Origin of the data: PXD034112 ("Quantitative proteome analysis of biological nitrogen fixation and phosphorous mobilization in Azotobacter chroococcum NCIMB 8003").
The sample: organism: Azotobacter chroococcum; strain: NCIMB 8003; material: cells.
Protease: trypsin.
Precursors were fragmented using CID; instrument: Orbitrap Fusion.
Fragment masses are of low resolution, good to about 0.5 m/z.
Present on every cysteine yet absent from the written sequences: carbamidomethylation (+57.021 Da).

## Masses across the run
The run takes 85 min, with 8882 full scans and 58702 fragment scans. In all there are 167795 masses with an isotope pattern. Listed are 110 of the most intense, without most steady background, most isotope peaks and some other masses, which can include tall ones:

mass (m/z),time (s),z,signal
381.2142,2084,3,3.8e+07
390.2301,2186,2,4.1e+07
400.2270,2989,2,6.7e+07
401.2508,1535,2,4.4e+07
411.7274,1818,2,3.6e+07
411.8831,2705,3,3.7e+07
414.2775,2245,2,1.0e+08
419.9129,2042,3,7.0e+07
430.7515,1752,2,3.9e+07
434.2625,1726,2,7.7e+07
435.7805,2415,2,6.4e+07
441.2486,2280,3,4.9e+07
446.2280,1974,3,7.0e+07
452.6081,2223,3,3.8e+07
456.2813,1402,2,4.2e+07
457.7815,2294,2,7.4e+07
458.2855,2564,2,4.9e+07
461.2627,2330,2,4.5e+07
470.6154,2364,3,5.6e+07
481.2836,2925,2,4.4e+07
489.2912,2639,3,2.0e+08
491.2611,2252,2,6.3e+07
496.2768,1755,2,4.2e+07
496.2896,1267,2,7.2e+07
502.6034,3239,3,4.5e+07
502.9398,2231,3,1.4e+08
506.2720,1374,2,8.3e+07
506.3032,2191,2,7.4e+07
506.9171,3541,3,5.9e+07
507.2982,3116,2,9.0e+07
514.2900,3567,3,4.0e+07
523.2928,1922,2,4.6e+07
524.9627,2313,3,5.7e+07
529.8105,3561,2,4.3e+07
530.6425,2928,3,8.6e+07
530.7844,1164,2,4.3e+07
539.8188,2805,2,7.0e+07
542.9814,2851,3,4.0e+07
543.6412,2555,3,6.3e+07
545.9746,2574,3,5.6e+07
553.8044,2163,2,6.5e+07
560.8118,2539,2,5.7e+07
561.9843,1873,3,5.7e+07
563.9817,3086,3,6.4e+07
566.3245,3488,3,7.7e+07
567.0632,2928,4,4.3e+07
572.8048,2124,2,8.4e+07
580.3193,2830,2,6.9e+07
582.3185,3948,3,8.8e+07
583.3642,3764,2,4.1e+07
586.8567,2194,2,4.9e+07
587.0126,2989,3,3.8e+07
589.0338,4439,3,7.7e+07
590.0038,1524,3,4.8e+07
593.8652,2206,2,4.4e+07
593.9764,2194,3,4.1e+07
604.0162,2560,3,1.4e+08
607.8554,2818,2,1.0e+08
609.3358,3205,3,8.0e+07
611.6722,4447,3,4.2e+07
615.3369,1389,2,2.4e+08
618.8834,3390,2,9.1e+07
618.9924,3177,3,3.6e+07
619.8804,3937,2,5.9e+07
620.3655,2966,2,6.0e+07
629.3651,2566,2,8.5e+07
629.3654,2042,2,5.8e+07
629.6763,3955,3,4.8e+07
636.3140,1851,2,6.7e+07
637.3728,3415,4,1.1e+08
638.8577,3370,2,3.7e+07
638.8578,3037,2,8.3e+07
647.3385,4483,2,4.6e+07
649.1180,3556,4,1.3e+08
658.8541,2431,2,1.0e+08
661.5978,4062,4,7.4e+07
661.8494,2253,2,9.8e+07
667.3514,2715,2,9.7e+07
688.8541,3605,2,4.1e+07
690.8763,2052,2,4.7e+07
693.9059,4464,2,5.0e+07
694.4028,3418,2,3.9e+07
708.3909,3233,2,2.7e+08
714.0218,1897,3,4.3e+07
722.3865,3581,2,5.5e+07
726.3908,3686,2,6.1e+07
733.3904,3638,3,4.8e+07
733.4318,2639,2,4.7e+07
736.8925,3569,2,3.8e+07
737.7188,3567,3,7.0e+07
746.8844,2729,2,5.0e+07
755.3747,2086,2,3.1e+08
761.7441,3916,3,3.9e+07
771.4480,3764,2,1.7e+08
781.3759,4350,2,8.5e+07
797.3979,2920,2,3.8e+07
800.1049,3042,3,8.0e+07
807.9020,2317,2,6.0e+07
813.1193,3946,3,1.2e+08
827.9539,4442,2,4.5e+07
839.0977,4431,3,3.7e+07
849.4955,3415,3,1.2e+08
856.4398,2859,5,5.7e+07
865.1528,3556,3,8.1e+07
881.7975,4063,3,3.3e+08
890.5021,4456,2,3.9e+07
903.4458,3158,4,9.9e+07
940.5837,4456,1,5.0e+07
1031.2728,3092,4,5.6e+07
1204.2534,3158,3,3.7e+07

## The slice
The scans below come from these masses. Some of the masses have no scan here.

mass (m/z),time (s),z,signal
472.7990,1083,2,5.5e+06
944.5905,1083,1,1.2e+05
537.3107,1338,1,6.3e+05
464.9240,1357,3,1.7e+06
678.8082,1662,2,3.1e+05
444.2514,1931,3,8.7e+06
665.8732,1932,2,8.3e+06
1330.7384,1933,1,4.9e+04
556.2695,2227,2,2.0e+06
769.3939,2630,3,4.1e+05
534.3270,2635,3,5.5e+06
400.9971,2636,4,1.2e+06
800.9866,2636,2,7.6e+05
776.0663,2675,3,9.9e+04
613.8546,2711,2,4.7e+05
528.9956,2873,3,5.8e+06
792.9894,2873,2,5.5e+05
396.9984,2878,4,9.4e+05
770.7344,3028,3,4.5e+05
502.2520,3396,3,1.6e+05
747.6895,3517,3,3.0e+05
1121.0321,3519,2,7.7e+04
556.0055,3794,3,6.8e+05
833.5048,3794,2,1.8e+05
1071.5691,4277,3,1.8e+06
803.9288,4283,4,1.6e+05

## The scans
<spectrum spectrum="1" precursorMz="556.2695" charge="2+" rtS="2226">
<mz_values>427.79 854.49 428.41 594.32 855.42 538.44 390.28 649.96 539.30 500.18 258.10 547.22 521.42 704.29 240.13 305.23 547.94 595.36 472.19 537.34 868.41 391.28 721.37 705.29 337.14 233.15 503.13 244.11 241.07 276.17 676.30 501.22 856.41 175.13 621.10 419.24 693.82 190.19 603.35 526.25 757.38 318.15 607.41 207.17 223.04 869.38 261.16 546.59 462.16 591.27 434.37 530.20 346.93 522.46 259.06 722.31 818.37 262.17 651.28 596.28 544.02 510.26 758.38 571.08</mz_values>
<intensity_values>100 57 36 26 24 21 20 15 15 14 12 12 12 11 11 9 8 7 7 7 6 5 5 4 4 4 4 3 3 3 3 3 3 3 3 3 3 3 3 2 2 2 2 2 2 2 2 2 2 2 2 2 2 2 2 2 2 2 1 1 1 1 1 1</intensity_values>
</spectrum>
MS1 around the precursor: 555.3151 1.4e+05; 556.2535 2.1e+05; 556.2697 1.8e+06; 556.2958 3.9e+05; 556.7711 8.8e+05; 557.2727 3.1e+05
Explained peaks: 175.13 (y1) | 276.17 (y2) | 390.28 (y3) | 537.34 (y4) | 594.32 (y5) | 757.38 (y6) | 854.49 (y7) | 427.79 (y7²⁺) | 258.10 (b2) | 240.13 (b2-H2O) | 337.14 (b3-H2O) | 500.18 (b4-H2O) | 704.29 (b6-H2O) | 547.22 (precursor-H2O²⁺) | 391.28 (y3 iso1) | 595.36 (y5 iso1) | 758.38 (y6 iso1) | 855.42 (y7 iso1)
Proposed sequence: EQPYGFNTR
Reliability: confident

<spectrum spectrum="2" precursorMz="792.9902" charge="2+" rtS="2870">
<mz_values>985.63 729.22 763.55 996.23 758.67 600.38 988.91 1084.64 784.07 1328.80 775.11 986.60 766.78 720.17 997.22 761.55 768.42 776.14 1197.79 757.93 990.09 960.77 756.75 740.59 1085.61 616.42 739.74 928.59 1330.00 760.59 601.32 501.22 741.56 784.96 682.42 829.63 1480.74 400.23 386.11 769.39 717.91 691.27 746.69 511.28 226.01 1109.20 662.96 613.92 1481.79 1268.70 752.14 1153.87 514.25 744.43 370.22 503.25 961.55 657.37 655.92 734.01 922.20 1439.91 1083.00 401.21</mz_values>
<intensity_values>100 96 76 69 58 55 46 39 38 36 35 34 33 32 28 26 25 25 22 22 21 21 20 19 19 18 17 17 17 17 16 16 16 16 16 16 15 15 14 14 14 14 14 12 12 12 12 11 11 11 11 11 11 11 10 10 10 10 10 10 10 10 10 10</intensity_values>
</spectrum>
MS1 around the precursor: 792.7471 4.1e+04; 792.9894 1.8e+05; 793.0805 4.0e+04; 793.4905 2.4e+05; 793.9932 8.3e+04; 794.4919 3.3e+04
Explained peaks: 503.25 (y5) | 616.42 (y6) | 829.63 (y8) | 928.59 (y9) | 985.63 (y10) | 1084.64 (y11) | 1197.79 (y12) | 1328.80 (y13) | 729.22 (y14²⁺) | 501.22 (b4) | 600.38 (b5) | 657.37 (b6) | 1153.87 (b11) | 1268.70 (b12) | 1439.91 (y14-NH3) | 370.22 (b3-H2O) | 720.17 (b14²⁺ or y14-H2O²⁺) | 784.07 (precursor-H2O²⁺) | 601.32 (b5 iso1) | 986.60 (y10 iso1) | 1085.61 (y11 iso1) | 1330.00 (y13 iso1)
Proposed sequence: KKMLVGVNVLADAVK
Reliability: confident

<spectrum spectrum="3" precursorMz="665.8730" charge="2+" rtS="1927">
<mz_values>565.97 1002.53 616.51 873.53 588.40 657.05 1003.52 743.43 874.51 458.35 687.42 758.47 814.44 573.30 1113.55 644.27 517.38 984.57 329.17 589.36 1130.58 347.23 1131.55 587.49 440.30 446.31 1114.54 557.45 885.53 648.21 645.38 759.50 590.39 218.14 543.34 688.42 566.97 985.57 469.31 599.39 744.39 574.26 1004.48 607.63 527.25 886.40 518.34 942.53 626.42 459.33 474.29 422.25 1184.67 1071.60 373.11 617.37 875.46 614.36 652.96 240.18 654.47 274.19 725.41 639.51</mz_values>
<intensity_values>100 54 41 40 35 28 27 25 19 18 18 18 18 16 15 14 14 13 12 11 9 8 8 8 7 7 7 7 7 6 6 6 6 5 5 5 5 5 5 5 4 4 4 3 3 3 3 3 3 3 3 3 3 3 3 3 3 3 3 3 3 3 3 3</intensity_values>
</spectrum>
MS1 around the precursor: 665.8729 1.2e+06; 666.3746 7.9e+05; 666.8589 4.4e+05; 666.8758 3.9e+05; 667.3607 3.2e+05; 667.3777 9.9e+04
Explained peaks: 218.14 (y2) | 347.23 (y3) | 446.31 (y4) | 517.38 (y5) | 588.40 (y6) | 687.42 (y7) | 758.47 (y8) | 873.53 (y9) | 1002.53 (y10) | 1130.58 (y11) | 565.97 (y11²⁺) | 616.51 (y12²⁺) | 458.35 (b4) | 573.30 (b5) | 644.27 (b6) | 743.43 (b7) | 814.44 (b8) | 885.53 (b9) | 984.57 (b10) | 1113.55 (b11) | 1184.67 (b12) | 440.30 (b4-H2O) | 626.42 (b6-H2O) | 725.41 (b7-H2O) | 329.17 (b3 or y3-H2O) | 657.05 (precursor-H2O²⁺) | 459.33 (b4 iso1) | 518.34 (y5 iso1) | 574.26 (b5 iso1) | 589.36 (y6 iso1) | 645.38 (b6 iso1) | 688.42 (y7 iso1) | 744.39 (b7 iso1) | 759.50 (y8 iso1) | 874.51 (y9 iso1) | 886.40 (b9 iso1) | 1003.52 (y10 iso1) | 1114.54 (b11 iso1) | 1131.55 (y11 iso1)
Proposed sequence: VTKEDAVAAVEAK
Reliability: confident

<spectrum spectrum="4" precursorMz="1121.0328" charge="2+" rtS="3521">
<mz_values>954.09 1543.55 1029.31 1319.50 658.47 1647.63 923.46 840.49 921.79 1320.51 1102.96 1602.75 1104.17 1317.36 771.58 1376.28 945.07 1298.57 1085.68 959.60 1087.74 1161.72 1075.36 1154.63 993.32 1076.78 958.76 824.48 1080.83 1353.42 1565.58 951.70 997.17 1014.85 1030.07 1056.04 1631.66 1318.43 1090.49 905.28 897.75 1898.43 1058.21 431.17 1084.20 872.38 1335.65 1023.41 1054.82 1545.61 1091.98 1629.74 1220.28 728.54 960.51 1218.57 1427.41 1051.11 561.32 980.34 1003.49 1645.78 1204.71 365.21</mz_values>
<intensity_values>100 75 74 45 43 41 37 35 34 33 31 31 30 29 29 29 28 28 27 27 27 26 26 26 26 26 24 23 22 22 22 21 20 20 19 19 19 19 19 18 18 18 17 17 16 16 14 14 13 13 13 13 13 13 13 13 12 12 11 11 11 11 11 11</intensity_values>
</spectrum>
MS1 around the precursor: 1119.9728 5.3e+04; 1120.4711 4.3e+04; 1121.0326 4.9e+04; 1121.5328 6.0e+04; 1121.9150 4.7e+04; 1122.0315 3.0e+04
Explained peaks: 431.17 (y3) | 658.47 (y6) | 771.58 (y7) | 872.38 (y8) | 1003.49 (y9) | 1090.49 (y10) | 1161.72 (y11)
Proposed sequence: LTGACTGCQMASMTLGGIQQR
Reliability: probable

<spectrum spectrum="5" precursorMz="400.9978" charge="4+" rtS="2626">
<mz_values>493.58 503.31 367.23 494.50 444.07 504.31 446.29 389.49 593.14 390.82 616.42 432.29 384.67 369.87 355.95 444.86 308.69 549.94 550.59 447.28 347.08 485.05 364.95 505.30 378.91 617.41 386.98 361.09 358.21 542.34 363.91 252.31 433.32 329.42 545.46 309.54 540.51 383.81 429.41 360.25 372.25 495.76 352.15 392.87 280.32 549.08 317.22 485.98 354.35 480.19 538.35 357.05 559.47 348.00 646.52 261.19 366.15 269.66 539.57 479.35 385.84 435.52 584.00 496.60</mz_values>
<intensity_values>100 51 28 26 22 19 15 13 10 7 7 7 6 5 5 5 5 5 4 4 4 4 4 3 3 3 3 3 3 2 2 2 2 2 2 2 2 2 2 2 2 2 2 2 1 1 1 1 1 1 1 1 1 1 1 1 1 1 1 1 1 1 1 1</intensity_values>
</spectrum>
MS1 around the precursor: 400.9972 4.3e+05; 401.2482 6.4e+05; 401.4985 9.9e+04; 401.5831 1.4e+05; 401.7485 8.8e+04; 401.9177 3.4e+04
Explained peaks: 432.29 (y4) | 503.31 (y5) | 358.21 (y7²⁺) | 444.07 (b8²⁺) | 549.94 (b10²⁺) | 367.23 (b10³⁺) | 493.58 (y10²⁺ or b9²⁺) | 433.32 (y4 iso1) | 504.31 (y5 iso1)
Proposed sequence: KKM(+15.99)LVGVNVLADAVK
Reliability: confident

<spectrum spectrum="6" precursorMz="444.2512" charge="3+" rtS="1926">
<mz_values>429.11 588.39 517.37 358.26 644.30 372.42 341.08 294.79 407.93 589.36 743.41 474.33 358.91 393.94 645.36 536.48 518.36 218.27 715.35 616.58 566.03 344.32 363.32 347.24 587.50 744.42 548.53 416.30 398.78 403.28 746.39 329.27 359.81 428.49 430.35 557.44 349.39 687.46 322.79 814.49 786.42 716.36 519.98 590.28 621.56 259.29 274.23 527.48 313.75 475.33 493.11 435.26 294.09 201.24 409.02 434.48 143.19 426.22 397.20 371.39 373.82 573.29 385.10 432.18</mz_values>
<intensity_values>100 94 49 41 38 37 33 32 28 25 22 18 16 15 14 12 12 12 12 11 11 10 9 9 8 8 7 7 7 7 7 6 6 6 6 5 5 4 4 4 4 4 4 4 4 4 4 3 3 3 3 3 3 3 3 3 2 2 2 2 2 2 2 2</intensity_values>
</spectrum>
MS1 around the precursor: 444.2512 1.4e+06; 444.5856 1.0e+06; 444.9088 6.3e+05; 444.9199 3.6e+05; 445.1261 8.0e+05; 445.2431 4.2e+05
The same neutral mass as scan 3, at another charge and at about the same time. Recurring here: scan 3's b8, y2, y3, y5, y6, y7, y11²⁺ and y12²⁺.
Explained peaks: 218.27 (y2) | 347.24 (y3) | 517.37 (y5) | 588.39 (y6) | 294.79 (y6²⁺) | 687.46 (y7) | 344.32 (y7²⁺) | 566.03 (y11²⁺) | 616.58 (y12²⁺) | 573.29 (b5) | 644.30 (b6) | 322.79 (b6²⁺) | 743.41 (b7) | 372.42 (b7²⁺) | 814.49 (b8) | 407.93 (b8²⁺) | 363.32 (b7-H2O²⁺) | 518.36 (y5 iso1) | 589.36 (y6 iso1) | 645.36 (b6 iso1) | 744.42 (b7 iso1)
Proposed sequence: VTKEDAVAAVEAK
Reliability: confident

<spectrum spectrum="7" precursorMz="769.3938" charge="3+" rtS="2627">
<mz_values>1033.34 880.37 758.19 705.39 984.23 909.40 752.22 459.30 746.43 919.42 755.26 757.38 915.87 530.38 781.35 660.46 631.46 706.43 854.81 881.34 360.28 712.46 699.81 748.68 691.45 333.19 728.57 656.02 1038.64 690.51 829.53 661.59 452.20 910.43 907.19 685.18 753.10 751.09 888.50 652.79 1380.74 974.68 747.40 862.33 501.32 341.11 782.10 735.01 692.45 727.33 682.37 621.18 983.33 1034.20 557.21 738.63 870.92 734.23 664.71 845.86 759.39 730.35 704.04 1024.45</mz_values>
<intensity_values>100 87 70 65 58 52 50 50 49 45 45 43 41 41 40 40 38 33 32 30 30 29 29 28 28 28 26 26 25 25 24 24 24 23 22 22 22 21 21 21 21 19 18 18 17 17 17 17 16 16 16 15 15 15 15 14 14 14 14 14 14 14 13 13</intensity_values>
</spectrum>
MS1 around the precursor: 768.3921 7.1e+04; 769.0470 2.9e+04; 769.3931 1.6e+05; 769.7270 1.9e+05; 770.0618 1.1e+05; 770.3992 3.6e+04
Explained peaks: none
Proposed sequence: not identified

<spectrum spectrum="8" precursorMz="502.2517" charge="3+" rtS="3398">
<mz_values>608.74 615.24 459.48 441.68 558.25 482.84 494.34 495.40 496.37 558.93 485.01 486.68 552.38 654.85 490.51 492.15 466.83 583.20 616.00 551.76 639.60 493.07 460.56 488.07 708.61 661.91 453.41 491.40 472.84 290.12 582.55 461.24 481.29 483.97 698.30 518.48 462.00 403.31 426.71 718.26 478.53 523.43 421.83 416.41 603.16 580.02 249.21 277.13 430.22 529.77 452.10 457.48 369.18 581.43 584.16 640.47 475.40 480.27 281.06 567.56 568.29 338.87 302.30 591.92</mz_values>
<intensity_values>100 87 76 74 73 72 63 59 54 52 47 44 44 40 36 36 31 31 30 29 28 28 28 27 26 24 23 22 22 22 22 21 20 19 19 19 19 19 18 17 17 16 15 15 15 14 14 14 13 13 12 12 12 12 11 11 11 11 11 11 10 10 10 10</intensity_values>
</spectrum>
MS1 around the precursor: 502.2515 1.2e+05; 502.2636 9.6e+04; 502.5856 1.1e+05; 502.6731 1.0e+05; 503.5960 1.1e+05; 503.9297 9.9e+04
Explained peaks: 369.18 (y3) | 718.26 (y6) | 416.41 (y7²⁺) | 551.76 (y10²⁺) | 608.74 (y11²⁺) | 290.12 (b2) | 403.31 (b3) | 603.16 (y5 or b5)
Proposed sequence: CEIISALDSFHGR
Reliability: likely

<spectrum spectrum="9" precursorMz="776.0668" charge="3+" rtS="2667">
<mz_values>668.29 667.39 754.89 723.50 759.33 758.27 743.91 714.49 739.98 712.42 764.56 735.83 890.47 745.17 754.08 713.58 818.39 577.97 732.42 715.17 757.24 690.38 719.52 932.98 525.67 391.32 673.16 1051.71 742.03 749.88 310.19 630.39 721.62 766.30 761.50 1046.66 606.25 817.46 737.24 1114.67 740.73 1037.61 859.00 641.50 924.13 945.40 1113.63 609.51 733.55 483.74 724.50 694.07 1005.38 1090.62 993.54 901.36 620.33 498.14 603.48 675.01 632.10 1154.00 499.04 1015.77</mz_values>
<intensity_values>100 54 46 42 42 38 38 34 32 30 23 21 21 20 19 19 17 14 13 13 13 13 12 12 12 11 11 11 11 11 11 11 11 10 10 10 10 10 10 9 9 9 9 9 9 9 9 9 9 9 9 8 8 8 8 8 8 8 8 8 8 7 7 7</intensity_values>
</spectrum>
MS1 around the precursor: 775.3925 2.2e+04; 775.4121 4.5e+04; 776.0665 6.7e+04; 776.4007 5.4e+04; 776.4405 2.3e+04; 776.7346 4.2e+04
Explained peaks: 609.51 (y5) | 391.32 (y7²⁺) | 993.54 (y9) | 606.25 (y11²⁺) | 932.98 (y18²⁺) | 1046.66 (y20²⁺) | 817.46 (b7) | 945.40 (b9) | 667.39 (b13²⁺) | 1090.62 (b21²⁺) | 764.56 (b15-H2O²⁺ or y7-NH3)
Proposed sequence: SM(+15.99)VKEIIAGNGCGPDGDHVLLK
Reliability: confident

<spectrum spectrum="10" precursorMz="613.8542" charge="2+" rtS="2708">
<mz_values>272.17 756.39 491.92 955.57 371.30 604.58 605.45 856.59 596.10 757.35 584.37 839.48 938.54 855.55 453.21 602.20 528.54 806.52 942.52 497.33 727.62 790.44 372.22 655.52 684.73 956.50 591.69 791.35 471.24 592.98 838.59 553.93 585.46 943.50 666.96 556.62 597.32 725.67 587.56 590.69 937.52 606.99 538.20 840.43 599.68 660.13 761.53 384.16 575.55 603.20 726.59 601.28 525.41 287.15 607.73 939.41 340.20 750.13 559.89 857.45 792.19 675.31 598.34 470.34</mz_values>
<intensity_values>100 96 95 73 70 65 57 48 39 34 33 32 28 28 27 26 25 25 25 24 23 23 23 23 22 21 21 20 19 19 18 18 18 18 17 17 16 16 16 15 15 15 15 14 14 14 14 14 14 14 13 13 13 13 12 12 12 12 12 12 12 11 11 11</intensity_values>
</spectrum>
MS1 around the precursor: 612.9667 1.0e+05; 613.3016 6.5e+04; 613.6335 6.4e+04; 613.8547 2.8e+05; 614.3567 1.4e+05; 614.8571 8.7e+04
Explained peaks: 272.17 (y2) | 371.30 (y3) | 470.34 (y4) | 584.37 (y5) | 655.52 (y6) | 756.39 (y7) | 855.55 (y8) | 942.52 (y9) | 528.54 (y10²⁺) | 372.22 (b4) | 471.24 (b5) | 856.59 (b9) | 955.57 (b10) | 453.21 (b5-H2O) | 839.48 (b9-NH3) | 937.52 (b10-H2O) | 938.54 (b10-NH3) | 604.58 (precursor-H2O²⁺) | 840.43 (b9-NH3 iso1) | 857.45 (b9 iso1) | 939.41 (b10-NH3 iso1) | 943.50 (y9 iso1) | 956.50 (b10 iso1)
Proposed sequence: GNISVTANVVPR
Reliability: confident

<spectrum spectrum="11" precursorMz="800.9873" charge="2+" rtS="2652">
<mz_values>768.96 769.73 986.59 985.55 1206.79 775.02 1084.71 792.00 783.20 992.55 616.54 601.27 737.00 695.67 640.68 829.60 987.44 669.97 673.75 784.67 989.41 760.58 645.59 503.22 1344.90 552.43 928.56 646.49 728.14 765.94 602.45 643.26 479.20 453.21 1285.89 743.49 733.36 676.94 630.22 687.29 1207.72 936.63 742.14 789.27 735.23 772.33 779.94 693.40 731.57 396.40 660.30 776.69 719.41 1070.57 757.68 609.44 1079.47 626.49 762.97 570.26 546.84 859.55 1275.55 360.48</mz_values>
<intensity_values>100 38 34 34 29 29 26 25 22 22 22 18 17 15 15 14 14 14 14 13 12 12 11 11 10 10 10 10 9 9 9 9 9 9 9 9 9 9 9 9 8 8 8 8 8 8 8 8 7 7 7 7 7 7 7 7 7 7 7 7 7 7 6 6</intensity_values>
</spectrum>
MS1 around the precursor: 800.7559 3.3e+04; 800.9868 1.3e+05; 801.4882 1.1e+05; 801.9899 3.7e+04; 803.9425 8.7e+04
Against scan 2, this peptide measures about 15.99 Da heavier. The peaks in common include that scan's y5, y8, y9, y10 and y11. Shifted by that mass, divided by the ion's charge: that scan's y13 to 1344.90, y14²⁺ to 737.00.
Explained peaks: 503.22 (y5) | 829.60 (y8) | 928.56 (y9) | 985.55 (y10) | 1084.71 (y11) | 1344.90 (y13) | 737.00 (y14²⁺) | 645.59 (a6) | 616.54 (y6 or b5) | 728.14 (b14²⁺ or y14-H2O²⁺) | 792.00 (precursor-H2O²⁺)
Proposed sequence: KKM(+15.99)LVGVNVLADAVK
Reliability: confident

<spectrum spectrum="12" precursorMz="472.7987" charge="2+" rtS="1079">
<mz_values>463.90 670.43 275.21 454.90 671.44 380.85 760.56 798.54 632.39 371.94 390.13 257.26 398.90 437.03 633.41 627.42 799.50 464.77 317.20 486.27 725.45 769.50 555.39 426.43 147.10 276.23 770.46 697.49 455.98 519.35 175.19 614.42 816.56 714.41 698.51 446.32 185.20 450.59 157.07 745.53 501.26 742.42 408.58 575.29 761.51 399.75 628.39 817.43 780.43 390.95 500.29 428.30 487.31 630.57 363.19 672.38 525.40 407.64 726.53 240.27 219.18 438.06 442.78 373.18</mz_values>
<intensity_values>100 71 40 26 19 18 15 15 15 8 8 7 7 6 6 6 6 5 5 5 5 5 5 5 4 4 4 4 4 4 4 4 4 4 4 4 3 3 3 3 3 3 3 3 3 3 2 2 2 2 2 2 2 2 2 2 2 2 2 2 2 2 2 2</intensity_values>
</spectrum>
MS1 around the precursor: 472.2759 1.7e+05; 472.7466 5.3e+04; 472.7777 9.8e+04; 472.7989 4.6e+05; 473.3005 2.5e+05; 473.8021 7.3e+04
Explained peaks: 147.10 (y1) | 275.21 (y2) | 519.35 (y4) | 632.39 (y5) | 760.56 (y6) | 380.85 (y6²⁺) | 185.20 (b2) | 426.43 (b4) | 555.39 (b5) | 670.43 (b6) | 798.54 (b7) | 257.26 (y2-H2O) | 501.26 (y4-H2O) | 614.42 (y5-H2O) | 742.42 (y6-H2O) | 371.94 (y6-H2O²⁺) | 780.43 (b7-H2O) | 463.90 (precursor-H2O²⁺) | 633.41 (y5 iso1) | 671.44 (b6 iso1) | 761.51 (y6 iso1) | 799.50 (b7 iso1)
Proposed sequence: AIKLEDKK
Reliability: confident

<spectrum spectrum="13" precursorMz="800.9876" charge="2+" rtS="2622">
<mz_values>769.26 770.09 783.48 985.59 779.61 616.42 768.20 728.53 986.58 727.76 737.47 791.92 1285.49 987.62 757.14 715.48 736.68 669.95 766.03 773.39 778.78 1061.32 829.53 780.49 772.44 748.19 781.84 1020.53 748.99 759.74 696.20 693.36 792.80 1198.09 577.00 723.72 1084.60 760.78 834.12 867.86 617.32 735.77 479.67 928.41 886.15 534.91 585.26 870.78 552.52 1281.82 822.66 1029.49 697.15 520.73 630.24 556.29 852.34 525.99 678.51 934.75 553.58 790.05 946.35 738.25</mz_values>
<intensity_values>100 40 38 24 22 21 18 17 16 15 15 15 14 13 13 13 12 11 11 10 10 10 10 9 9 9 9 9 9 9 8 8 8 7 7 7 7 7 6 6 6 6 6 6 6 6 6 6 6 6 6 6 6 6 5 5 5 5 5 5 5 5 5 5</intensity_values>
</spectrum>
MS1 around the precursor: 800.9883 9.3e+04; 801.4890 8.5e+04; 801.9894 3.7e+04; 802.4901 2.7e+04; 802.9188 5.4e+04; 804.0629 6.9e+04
Explained peaks: 715.48 (y7) | 829.53 (y8) | 1084.60 (y11) | 772.44 (b7) | 616.42 (y6 or b5) | 985.59 (y10 or b9) | 791.92 (precursor-H2O²⁺)
Proposed sequence: KKM(+15.99)LVGVNVLADAVK
Reliability: confident

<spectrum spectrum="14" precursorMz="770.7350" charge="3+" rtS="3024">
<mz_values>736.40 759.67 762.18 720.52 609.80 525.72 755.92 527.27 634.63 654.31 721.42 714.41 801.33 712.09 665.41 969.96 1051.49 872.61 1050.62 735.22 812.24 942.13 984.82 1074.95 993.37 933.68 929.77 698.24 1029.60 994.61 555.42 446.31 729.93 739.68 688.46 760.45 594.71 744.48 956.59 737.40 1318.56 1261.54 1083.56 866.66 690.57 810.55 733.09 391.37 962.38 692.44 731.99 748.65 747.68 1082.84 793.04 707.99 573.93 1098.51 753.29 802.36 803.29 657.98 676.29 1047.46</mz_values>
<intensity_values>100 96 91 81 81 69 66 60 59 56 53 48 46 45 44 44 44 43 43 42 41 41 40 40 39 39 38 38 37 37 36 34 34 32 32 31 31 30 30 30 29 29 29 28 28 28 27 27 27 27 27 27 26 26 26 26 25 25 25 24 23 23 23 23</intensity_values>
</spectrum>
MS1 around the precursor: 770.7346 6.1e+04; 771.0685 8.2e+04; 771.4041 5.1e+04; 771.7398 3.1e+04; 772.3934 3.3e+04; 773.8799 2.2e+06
Against scan 9, the neutral mass is about 16.00 Da lighter. Shared peaks include scan 9's y7²⁺ and y9. Moved by the same mass, divided by the ion's charge: that scan's b7 to 801.33, b21²⁺ to 1082.84.
Explained peaks: 391.37 (y7²⁺) | 993.37 (y9) | 1050.62 (y10) | 634.63 (y12²⁺) | 812.24 (y16²⁺) | 665.41 (y19³⁺) | 698.24 (y20³⁺) | 446.31 (b4) | 688.46 (b6) | 801.33 (b7) | 872.61 (b8) | 707.99 (b14²⁺) | 1082.84 (b21²⁺) | 802.36 (b7 iso1)
Proposed sequence: SMVKEIIAGNGCGPDGDHVLLK
Reliability: confident

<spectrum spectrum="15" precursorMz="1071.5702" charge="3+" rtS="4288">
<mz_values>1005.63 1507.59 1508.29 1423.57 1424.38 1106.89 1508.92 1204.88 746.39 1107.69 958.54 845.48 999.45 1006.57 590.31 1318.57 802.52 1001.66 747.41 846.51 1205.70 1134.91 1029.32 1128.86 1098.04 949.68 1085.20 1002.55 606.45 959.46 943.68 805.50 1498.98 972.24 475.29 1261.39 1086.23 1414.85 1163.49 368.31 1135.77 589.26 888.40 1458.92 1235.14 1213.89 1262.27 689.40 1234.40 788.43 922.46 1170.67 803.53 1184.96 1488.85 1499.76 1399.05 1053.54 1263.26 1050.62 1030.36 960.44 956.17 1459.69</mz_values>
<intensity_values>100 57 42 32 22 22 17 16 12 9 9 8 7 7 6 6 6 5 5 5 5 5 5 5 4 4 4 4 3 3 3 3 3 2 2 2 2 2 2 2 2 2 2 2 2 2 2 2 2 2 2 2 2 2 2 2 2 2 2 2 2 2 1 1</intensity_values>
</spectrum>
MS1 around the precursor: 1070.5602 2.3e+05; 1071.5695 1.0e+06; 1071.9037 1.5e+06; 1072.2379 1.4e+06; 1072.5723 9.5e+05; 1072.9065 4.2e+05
Explained peaks: 475.29 (y4) | 590.31 (y5) | 689.40 (y6) | 746.39 (y7) | 845.48 (y8) | 958.54 (y9) | 1170.67 (y11) | 1106.89 (y20²⁺) | 1204.88 (y22²⁺) | 1261.39 (y23²⁺) | 1423.57 (y26²⁺) | 1458.92 (y27²⁺) | 1507.59 (y28²⁺) | 1005.63 (y28³⁺) | 368.31 (b4) | 805.50 (b8) | 1001.66 (b10) | 747.41 (y7 iso1) | 846.51 (y8 iso1) | 959.46 (y9 iso1) | 1002.55 (b10 iso1)
Proposed sequence: AQPAPLNLPVPPHTYESDDVIIVGVDQEKA
Reliability: probable

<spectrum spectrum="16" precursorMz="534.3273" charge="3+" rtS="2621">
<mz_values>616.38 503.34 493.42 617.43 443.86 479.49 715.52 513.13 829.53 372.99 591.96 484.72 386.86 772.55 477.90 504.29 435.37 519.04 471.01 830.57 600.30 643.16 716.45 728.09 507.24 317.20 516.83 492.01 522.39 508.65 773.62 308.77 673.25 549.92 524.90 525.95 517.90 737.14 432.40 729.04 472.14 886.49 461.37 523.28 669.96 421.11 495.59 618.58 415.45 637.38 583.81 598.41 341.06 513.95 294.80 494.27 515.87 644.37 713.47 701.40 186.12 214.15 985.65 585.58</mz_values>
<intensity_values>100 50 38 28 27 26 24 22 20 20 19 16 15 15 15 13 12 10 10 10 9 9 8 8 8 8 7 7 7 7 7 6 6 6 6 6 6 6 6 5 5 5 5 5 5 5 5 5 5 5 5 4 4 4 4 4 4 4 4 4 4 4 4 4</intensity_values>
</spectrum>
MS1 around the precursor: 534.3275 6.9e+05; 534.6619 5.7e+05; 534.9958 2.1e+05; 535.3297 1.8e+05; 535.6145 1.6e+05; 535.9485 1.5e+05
The same neutral mass as scan 11, at another charge. Recurring here: that scan's y5, y8 and y14²⁺.
Explained peaks: 317.20 (y3) | 432.40 (y4) | 503.34 (y5) | 616.38 (y6) | 715.52 (y7) | 829.53 (y8) | 737.14 (y14²⁺) | 772.55 (b7) | 386.86 (b7²⁺) | 886.49 (b8) | 443.86 (b8²⁺) | 549.92 (b10²⁺) | 585.58 (b11²⁺) | 643.16 (b12²⁺) | 493.42 (y10²⁺ or b9²⁺) | 728.09 (b14²⁺ or y14-H2O²⁺) | 504.29 (y5 iso1) | 617.43 (y6 iso1) | 716.45 (y7 iso1) | 773.62 (b7 iso1) | 830.57 (y8 iso1)
Proposed sequence: KKM(+15.99)LVGVNVLADAVK
Reliability: confident

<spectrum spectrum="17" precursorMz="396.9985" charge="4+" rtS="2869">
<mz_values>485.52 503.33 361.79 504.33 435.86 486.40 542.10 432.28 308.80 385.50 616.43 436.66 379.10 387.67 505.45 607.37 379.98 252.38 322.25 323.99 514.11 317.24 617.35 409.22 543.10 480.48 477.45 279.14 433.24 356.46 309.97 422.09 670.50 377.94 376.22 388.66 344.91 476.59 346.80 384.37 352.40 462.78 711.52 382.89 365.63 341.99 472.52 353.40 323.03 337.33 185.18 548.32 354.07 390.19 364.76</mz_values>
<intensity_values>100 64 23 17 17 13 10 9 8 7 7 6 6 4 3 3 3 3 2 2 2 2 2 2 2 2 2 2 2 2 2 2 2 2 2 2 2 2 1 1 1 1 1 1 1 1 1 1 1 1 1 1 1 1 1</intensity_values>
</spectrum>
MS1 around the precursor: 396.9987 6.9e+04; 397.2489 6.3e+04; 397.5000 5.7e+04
Compared with scan 16, this peptide measures about 16.00 Da lighter. Recurring here: that scan's y3, y4, y5 and y6. Moved by the same mass, divided by the ion's charge: scan 16's b7²⁺ to 379.10, b8²⁺ to 435.86, b10²⁺ to 542.10.
Explained peaks: 317.24 (y3) | 432.28 (y4) | 503.33 (y5) | 252.38 (y5²⁺) | 616.43 (y6) | 308.80 (y6²⁺) | 379.10 (b7²⁺) | 435.86 (b8²⁺) | 485.52 (b9²⁺) | 542.10 (b10²⁺) | 361.79 (b10³⁺) | 433.24 (y4 iso1) | 504.33 (y5 iso1) | 617.35 (y6 iso1)
Proposed sequence: KKMLVGVNVLADAVK
Reliability: confident

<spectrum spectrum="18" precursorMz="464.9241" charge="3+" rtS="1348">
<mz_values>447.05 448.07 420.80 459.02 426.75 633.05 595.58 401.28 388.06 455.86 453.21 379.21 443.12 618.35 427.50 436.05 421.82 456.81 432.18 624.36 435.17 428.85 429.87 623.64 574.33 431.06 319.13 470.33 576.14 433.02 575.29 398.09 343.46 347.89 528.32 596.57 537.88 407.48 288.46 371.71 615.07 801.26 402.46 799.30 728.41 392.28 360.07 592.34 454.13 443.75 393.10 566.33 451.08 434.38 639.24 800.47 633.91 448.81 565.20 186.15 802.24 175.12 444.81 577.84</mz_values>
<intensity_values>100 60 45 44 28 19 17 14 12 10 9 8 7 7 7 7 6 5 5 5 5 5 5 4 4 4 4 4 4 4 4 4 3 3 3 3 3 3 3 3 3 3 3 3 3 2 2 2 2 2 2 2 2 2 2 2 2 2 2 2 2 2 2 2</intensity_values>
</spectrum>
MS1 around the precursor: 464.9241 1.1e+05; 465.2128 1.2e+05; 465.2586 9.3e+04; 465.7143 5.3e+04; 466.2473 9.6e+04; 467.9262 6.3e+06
Explained peaks: none
Proposed sequence: no reliable match

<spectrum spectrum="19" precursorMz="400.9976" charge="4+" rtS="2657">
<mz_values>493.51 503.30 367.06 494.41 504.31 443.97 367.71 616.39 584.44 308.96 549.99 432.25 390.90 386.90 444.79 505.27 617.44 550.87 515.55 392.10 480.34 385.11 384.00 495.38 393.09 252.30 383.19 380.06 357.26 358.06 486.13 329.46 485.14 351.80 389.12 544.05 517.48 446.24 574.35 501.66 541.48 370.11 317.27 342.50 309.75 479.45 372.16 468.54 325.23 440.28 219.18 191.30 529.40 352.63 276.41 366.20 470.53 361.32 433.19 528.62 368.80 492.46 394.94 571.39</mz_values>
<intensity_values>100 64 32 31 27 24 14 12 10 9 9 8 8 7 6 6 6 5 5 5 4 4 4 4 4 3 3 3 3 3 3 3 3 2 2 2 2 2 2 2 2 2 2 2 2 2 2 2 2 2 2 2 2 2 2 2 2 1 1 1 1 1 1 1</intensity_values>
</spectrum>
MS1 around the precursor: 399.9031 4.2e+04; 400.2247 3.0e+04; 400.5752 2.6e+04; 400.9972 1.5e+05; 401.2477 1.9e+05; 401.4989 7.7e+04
Same precursor as scan 5. Shared peaks include that scan's b8²⁺, b10²⁺, b10³⁺, y4 and y5.
Explained peaks: 317.27 (y3) | 432.25 (y4) | 503.30 (y5) | 443.97 (b8²⁺) | 549.99 (b10²⁺) | 367.06 (b10³⁺) | 308.96 (b5²⁺ or y6²⁺) | 493.51 (y10²⁺ or b9²⁺) | 616.39 (y6 or b5) | 433.19 (y4 iso1) | 504.31 (y5 iso1)
Proposed sequence: KKM(+15.99)LVGVNVLADAVK
Reliability: confident

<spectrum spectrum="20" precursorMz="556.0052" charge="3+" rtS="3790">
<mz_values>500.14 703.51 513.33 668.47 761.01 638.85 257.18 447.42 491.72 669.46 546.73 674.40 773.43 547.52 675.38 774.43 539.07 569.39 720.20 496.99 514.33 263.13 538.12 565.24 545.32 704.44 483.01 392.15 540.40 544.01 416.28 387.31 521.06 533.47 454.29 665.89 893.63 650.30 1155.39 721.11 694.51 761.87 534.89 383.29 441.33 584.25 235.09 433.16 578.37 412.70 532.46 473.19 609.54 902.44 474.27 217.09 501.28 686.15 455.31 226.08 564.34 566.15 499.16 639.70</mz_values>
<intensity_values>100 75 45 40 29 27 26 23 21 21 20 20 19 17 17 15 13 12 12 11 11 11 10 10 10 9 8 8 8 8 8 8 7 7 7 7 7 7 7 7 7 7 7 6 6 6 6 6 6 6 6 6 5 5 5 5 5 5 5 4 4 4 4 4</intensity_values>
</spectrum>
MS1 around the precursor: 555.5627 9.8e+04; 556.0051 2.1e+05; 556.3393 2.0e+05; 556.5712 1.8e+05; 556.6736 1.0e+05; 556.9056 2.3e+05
Explained peaks: 545.32 (y5) | 674.40 (y6) | 773.43 (y7) | 387.31 (y7²⁺) | 500.14 (y9²⁺) | 720.20 (y13²⁺) | 454.29 (b4) | 569.39 (b5) | 668.47 (b6) | 383.29 (b7²⁺) | 893.63 (b8) | 447.42 (b8²⁺) | 496.99 (b9²⁺) | 540.40 (y10-H2O²⁺) | 669.46 (b6 iso1)
Proposed sequence: VKLIDVPQVEDIVAK
Reliability: confident

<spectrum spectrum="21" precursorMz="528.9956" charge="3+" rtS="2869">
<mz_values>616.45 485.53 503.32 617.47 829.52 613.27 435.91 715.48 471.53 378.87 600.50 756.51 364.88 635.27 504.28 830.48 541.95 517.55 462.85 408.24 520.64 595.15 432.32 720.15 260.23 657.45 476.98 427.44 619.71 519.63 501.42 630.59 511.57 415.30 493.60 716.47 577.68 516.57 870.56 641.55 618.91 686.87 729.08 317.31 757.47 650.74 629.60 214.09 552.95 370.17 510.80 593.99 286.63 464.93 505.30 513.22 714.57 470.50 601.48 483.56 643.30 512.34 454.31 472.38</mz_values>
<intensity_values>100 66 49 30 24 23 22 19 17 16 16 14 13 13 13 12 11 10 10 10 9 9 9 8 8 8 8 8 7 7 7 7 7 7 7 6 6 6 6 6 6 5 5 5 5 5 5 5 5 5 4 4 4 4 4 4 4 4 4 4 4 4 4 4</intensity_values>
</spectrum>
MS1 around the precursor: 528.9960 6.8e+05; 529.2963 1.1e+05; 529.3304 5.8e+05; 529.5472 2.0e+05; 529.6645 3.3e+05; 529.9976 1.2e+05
The same neutral mass as scan 17, at another charge and at about the same time. Shared peaks include scan 17's b7²⁺, b8²⁺, b9²⁺, b10²⁺, y3, y4, y5 and y6.
Explained peaks: 317.31 (y3) | 432.32 (y4) | 503.32 (y5) | 616.45 (y6) | 715.48 (y7) | 829.52 (y8) | 464.93 (y9²⁺) | 729.08 (y14²⁺) | 501.42 (b4) | 600.50 (b5) | 657.45 (b6) | 756.51 (b7) | 378.87 (b7²⁺) | 870.56 (b8) | 435.91 (b8²⁺) | 485.53 (b9²⁺) | 541.95 (b10²⁺) | 635.27 (b12²⁺) | 720.15 (b14²⁺ or y14-H2O²⁺) | 504.28 (y5 iso1) | 601.48 (b5 iso1) | 617.47 (y6 iso1) | 716.47 (y7 iso1) | 757.47 (b7 iso1) | 830.48 (y8 iso1)
Proposed sequence: KKMLVGVNVLADAVK
Reliability: confident

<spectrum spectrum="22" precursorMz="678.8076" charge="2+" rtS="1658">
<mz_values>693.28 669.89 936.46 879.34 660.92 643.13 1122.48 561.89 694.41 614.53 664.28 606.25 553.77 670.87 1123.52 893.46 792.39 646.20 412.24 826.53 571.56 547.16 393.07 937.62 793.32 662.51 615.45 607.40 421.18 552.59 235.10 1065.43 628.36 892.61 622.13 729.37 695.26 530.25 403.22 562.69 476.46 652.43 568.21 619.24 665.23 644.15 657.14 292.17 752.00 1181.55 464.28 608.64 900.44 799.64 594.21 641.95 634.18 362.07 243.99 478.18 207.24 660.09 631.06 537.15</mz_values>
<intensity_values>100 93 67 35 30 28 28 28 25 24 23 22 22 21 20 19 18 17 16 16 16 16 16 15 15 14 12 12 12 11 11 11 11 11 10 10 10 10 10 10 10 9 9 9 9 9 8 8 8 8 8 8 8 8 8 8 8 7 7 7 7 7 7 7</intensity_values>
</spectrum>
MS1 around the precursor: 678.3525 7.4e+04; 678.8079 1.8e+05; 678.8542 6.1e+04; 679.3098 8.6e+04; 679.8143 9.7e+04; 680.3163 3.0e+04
Explained peaks: 362.07 (y4) | 606.25 (y6) | 693.28 (y7) | 792.39 (y8) | 879.34 (y9) | 936.46 (y10) | 1065.43 (y11) | 1122.48 (y12) | 561.89 (y12²⁺) | 235.10 (b2) | 292.17 (b3) | 421.18 (b4) | 478.18 (b5) | 664.28 (b7) | 634.18 (y13-H2O²⁺) | 403.22 (b4-H2O) | 547.16 (b6-H2O) | 646.20 (b7-H2O) | 207.24 (a2) | 393.07 (a4) | 537.15 (a6) | 669.89 (precursor-H2O²⁺) | 665.23 (b7 iso1) | 694.41 (y7 iso1) | 937.62 (y10 iso1) | 1123.52 (y12 iso1)
Proposed sequence: AYGEGSVSDESAGK
Reliability: confident

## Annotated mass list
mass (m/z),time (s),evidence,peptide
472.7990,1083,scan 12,AIKLEDKK
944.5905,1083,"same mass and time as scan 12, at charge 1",AIKLEDKK
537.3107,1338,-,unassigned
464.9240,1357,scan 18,unassigned
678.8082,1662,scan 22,AYGEGSVSDESAGK
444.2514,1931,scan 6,VTKEDAVAAVEAK
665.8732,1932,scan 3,VTKEDAVAAVEAK
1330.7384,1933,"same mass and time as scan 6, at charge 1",VTKEDAVAAVEAK
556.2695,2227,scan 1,EQPYGFNTR
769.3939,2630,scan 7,unassigned
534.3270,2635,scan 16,KKM(+15.99)LVGVNVLADAVK
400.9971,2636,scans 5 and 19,KKM(+15.99)LVGVNVLADAVK
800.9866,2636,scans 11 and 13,KKM(+15.99)LVGVNVLADAVK
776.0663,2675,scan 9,SM(+15.99)VKEIIAGNGCGPDGDHVLLK
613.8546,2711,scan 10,GNISVTANVVPR
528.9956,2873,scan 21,KKMLVGVNVLADAVK
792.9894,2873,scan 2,KKMLVGVNVLADAVK
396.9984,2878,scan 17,KKMLVGVNVLADAVK
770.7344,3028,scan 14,SMVKEIIAGNGCGPDGDHVLLK
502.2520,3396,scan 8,CEIISALDSFHGR (uncertain)
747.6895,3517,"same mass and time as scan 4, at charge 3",LTGACTGCQMASMTLGGIQQR
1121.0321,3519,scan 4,LTGACTGCQMASMTLGGIQQR
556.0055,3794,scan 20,VKLIDVPQVEDIVAK
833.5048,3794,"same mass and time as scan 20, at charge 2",VKLIDVPQVEDIVAK
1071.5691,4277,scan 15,AQPAPLNLPVPPHTYESDDVIIVGVDQEKA
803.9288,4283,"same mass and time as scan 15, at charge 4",AQPAPLNLPVPPHTYESDDVIIVGVDQEKA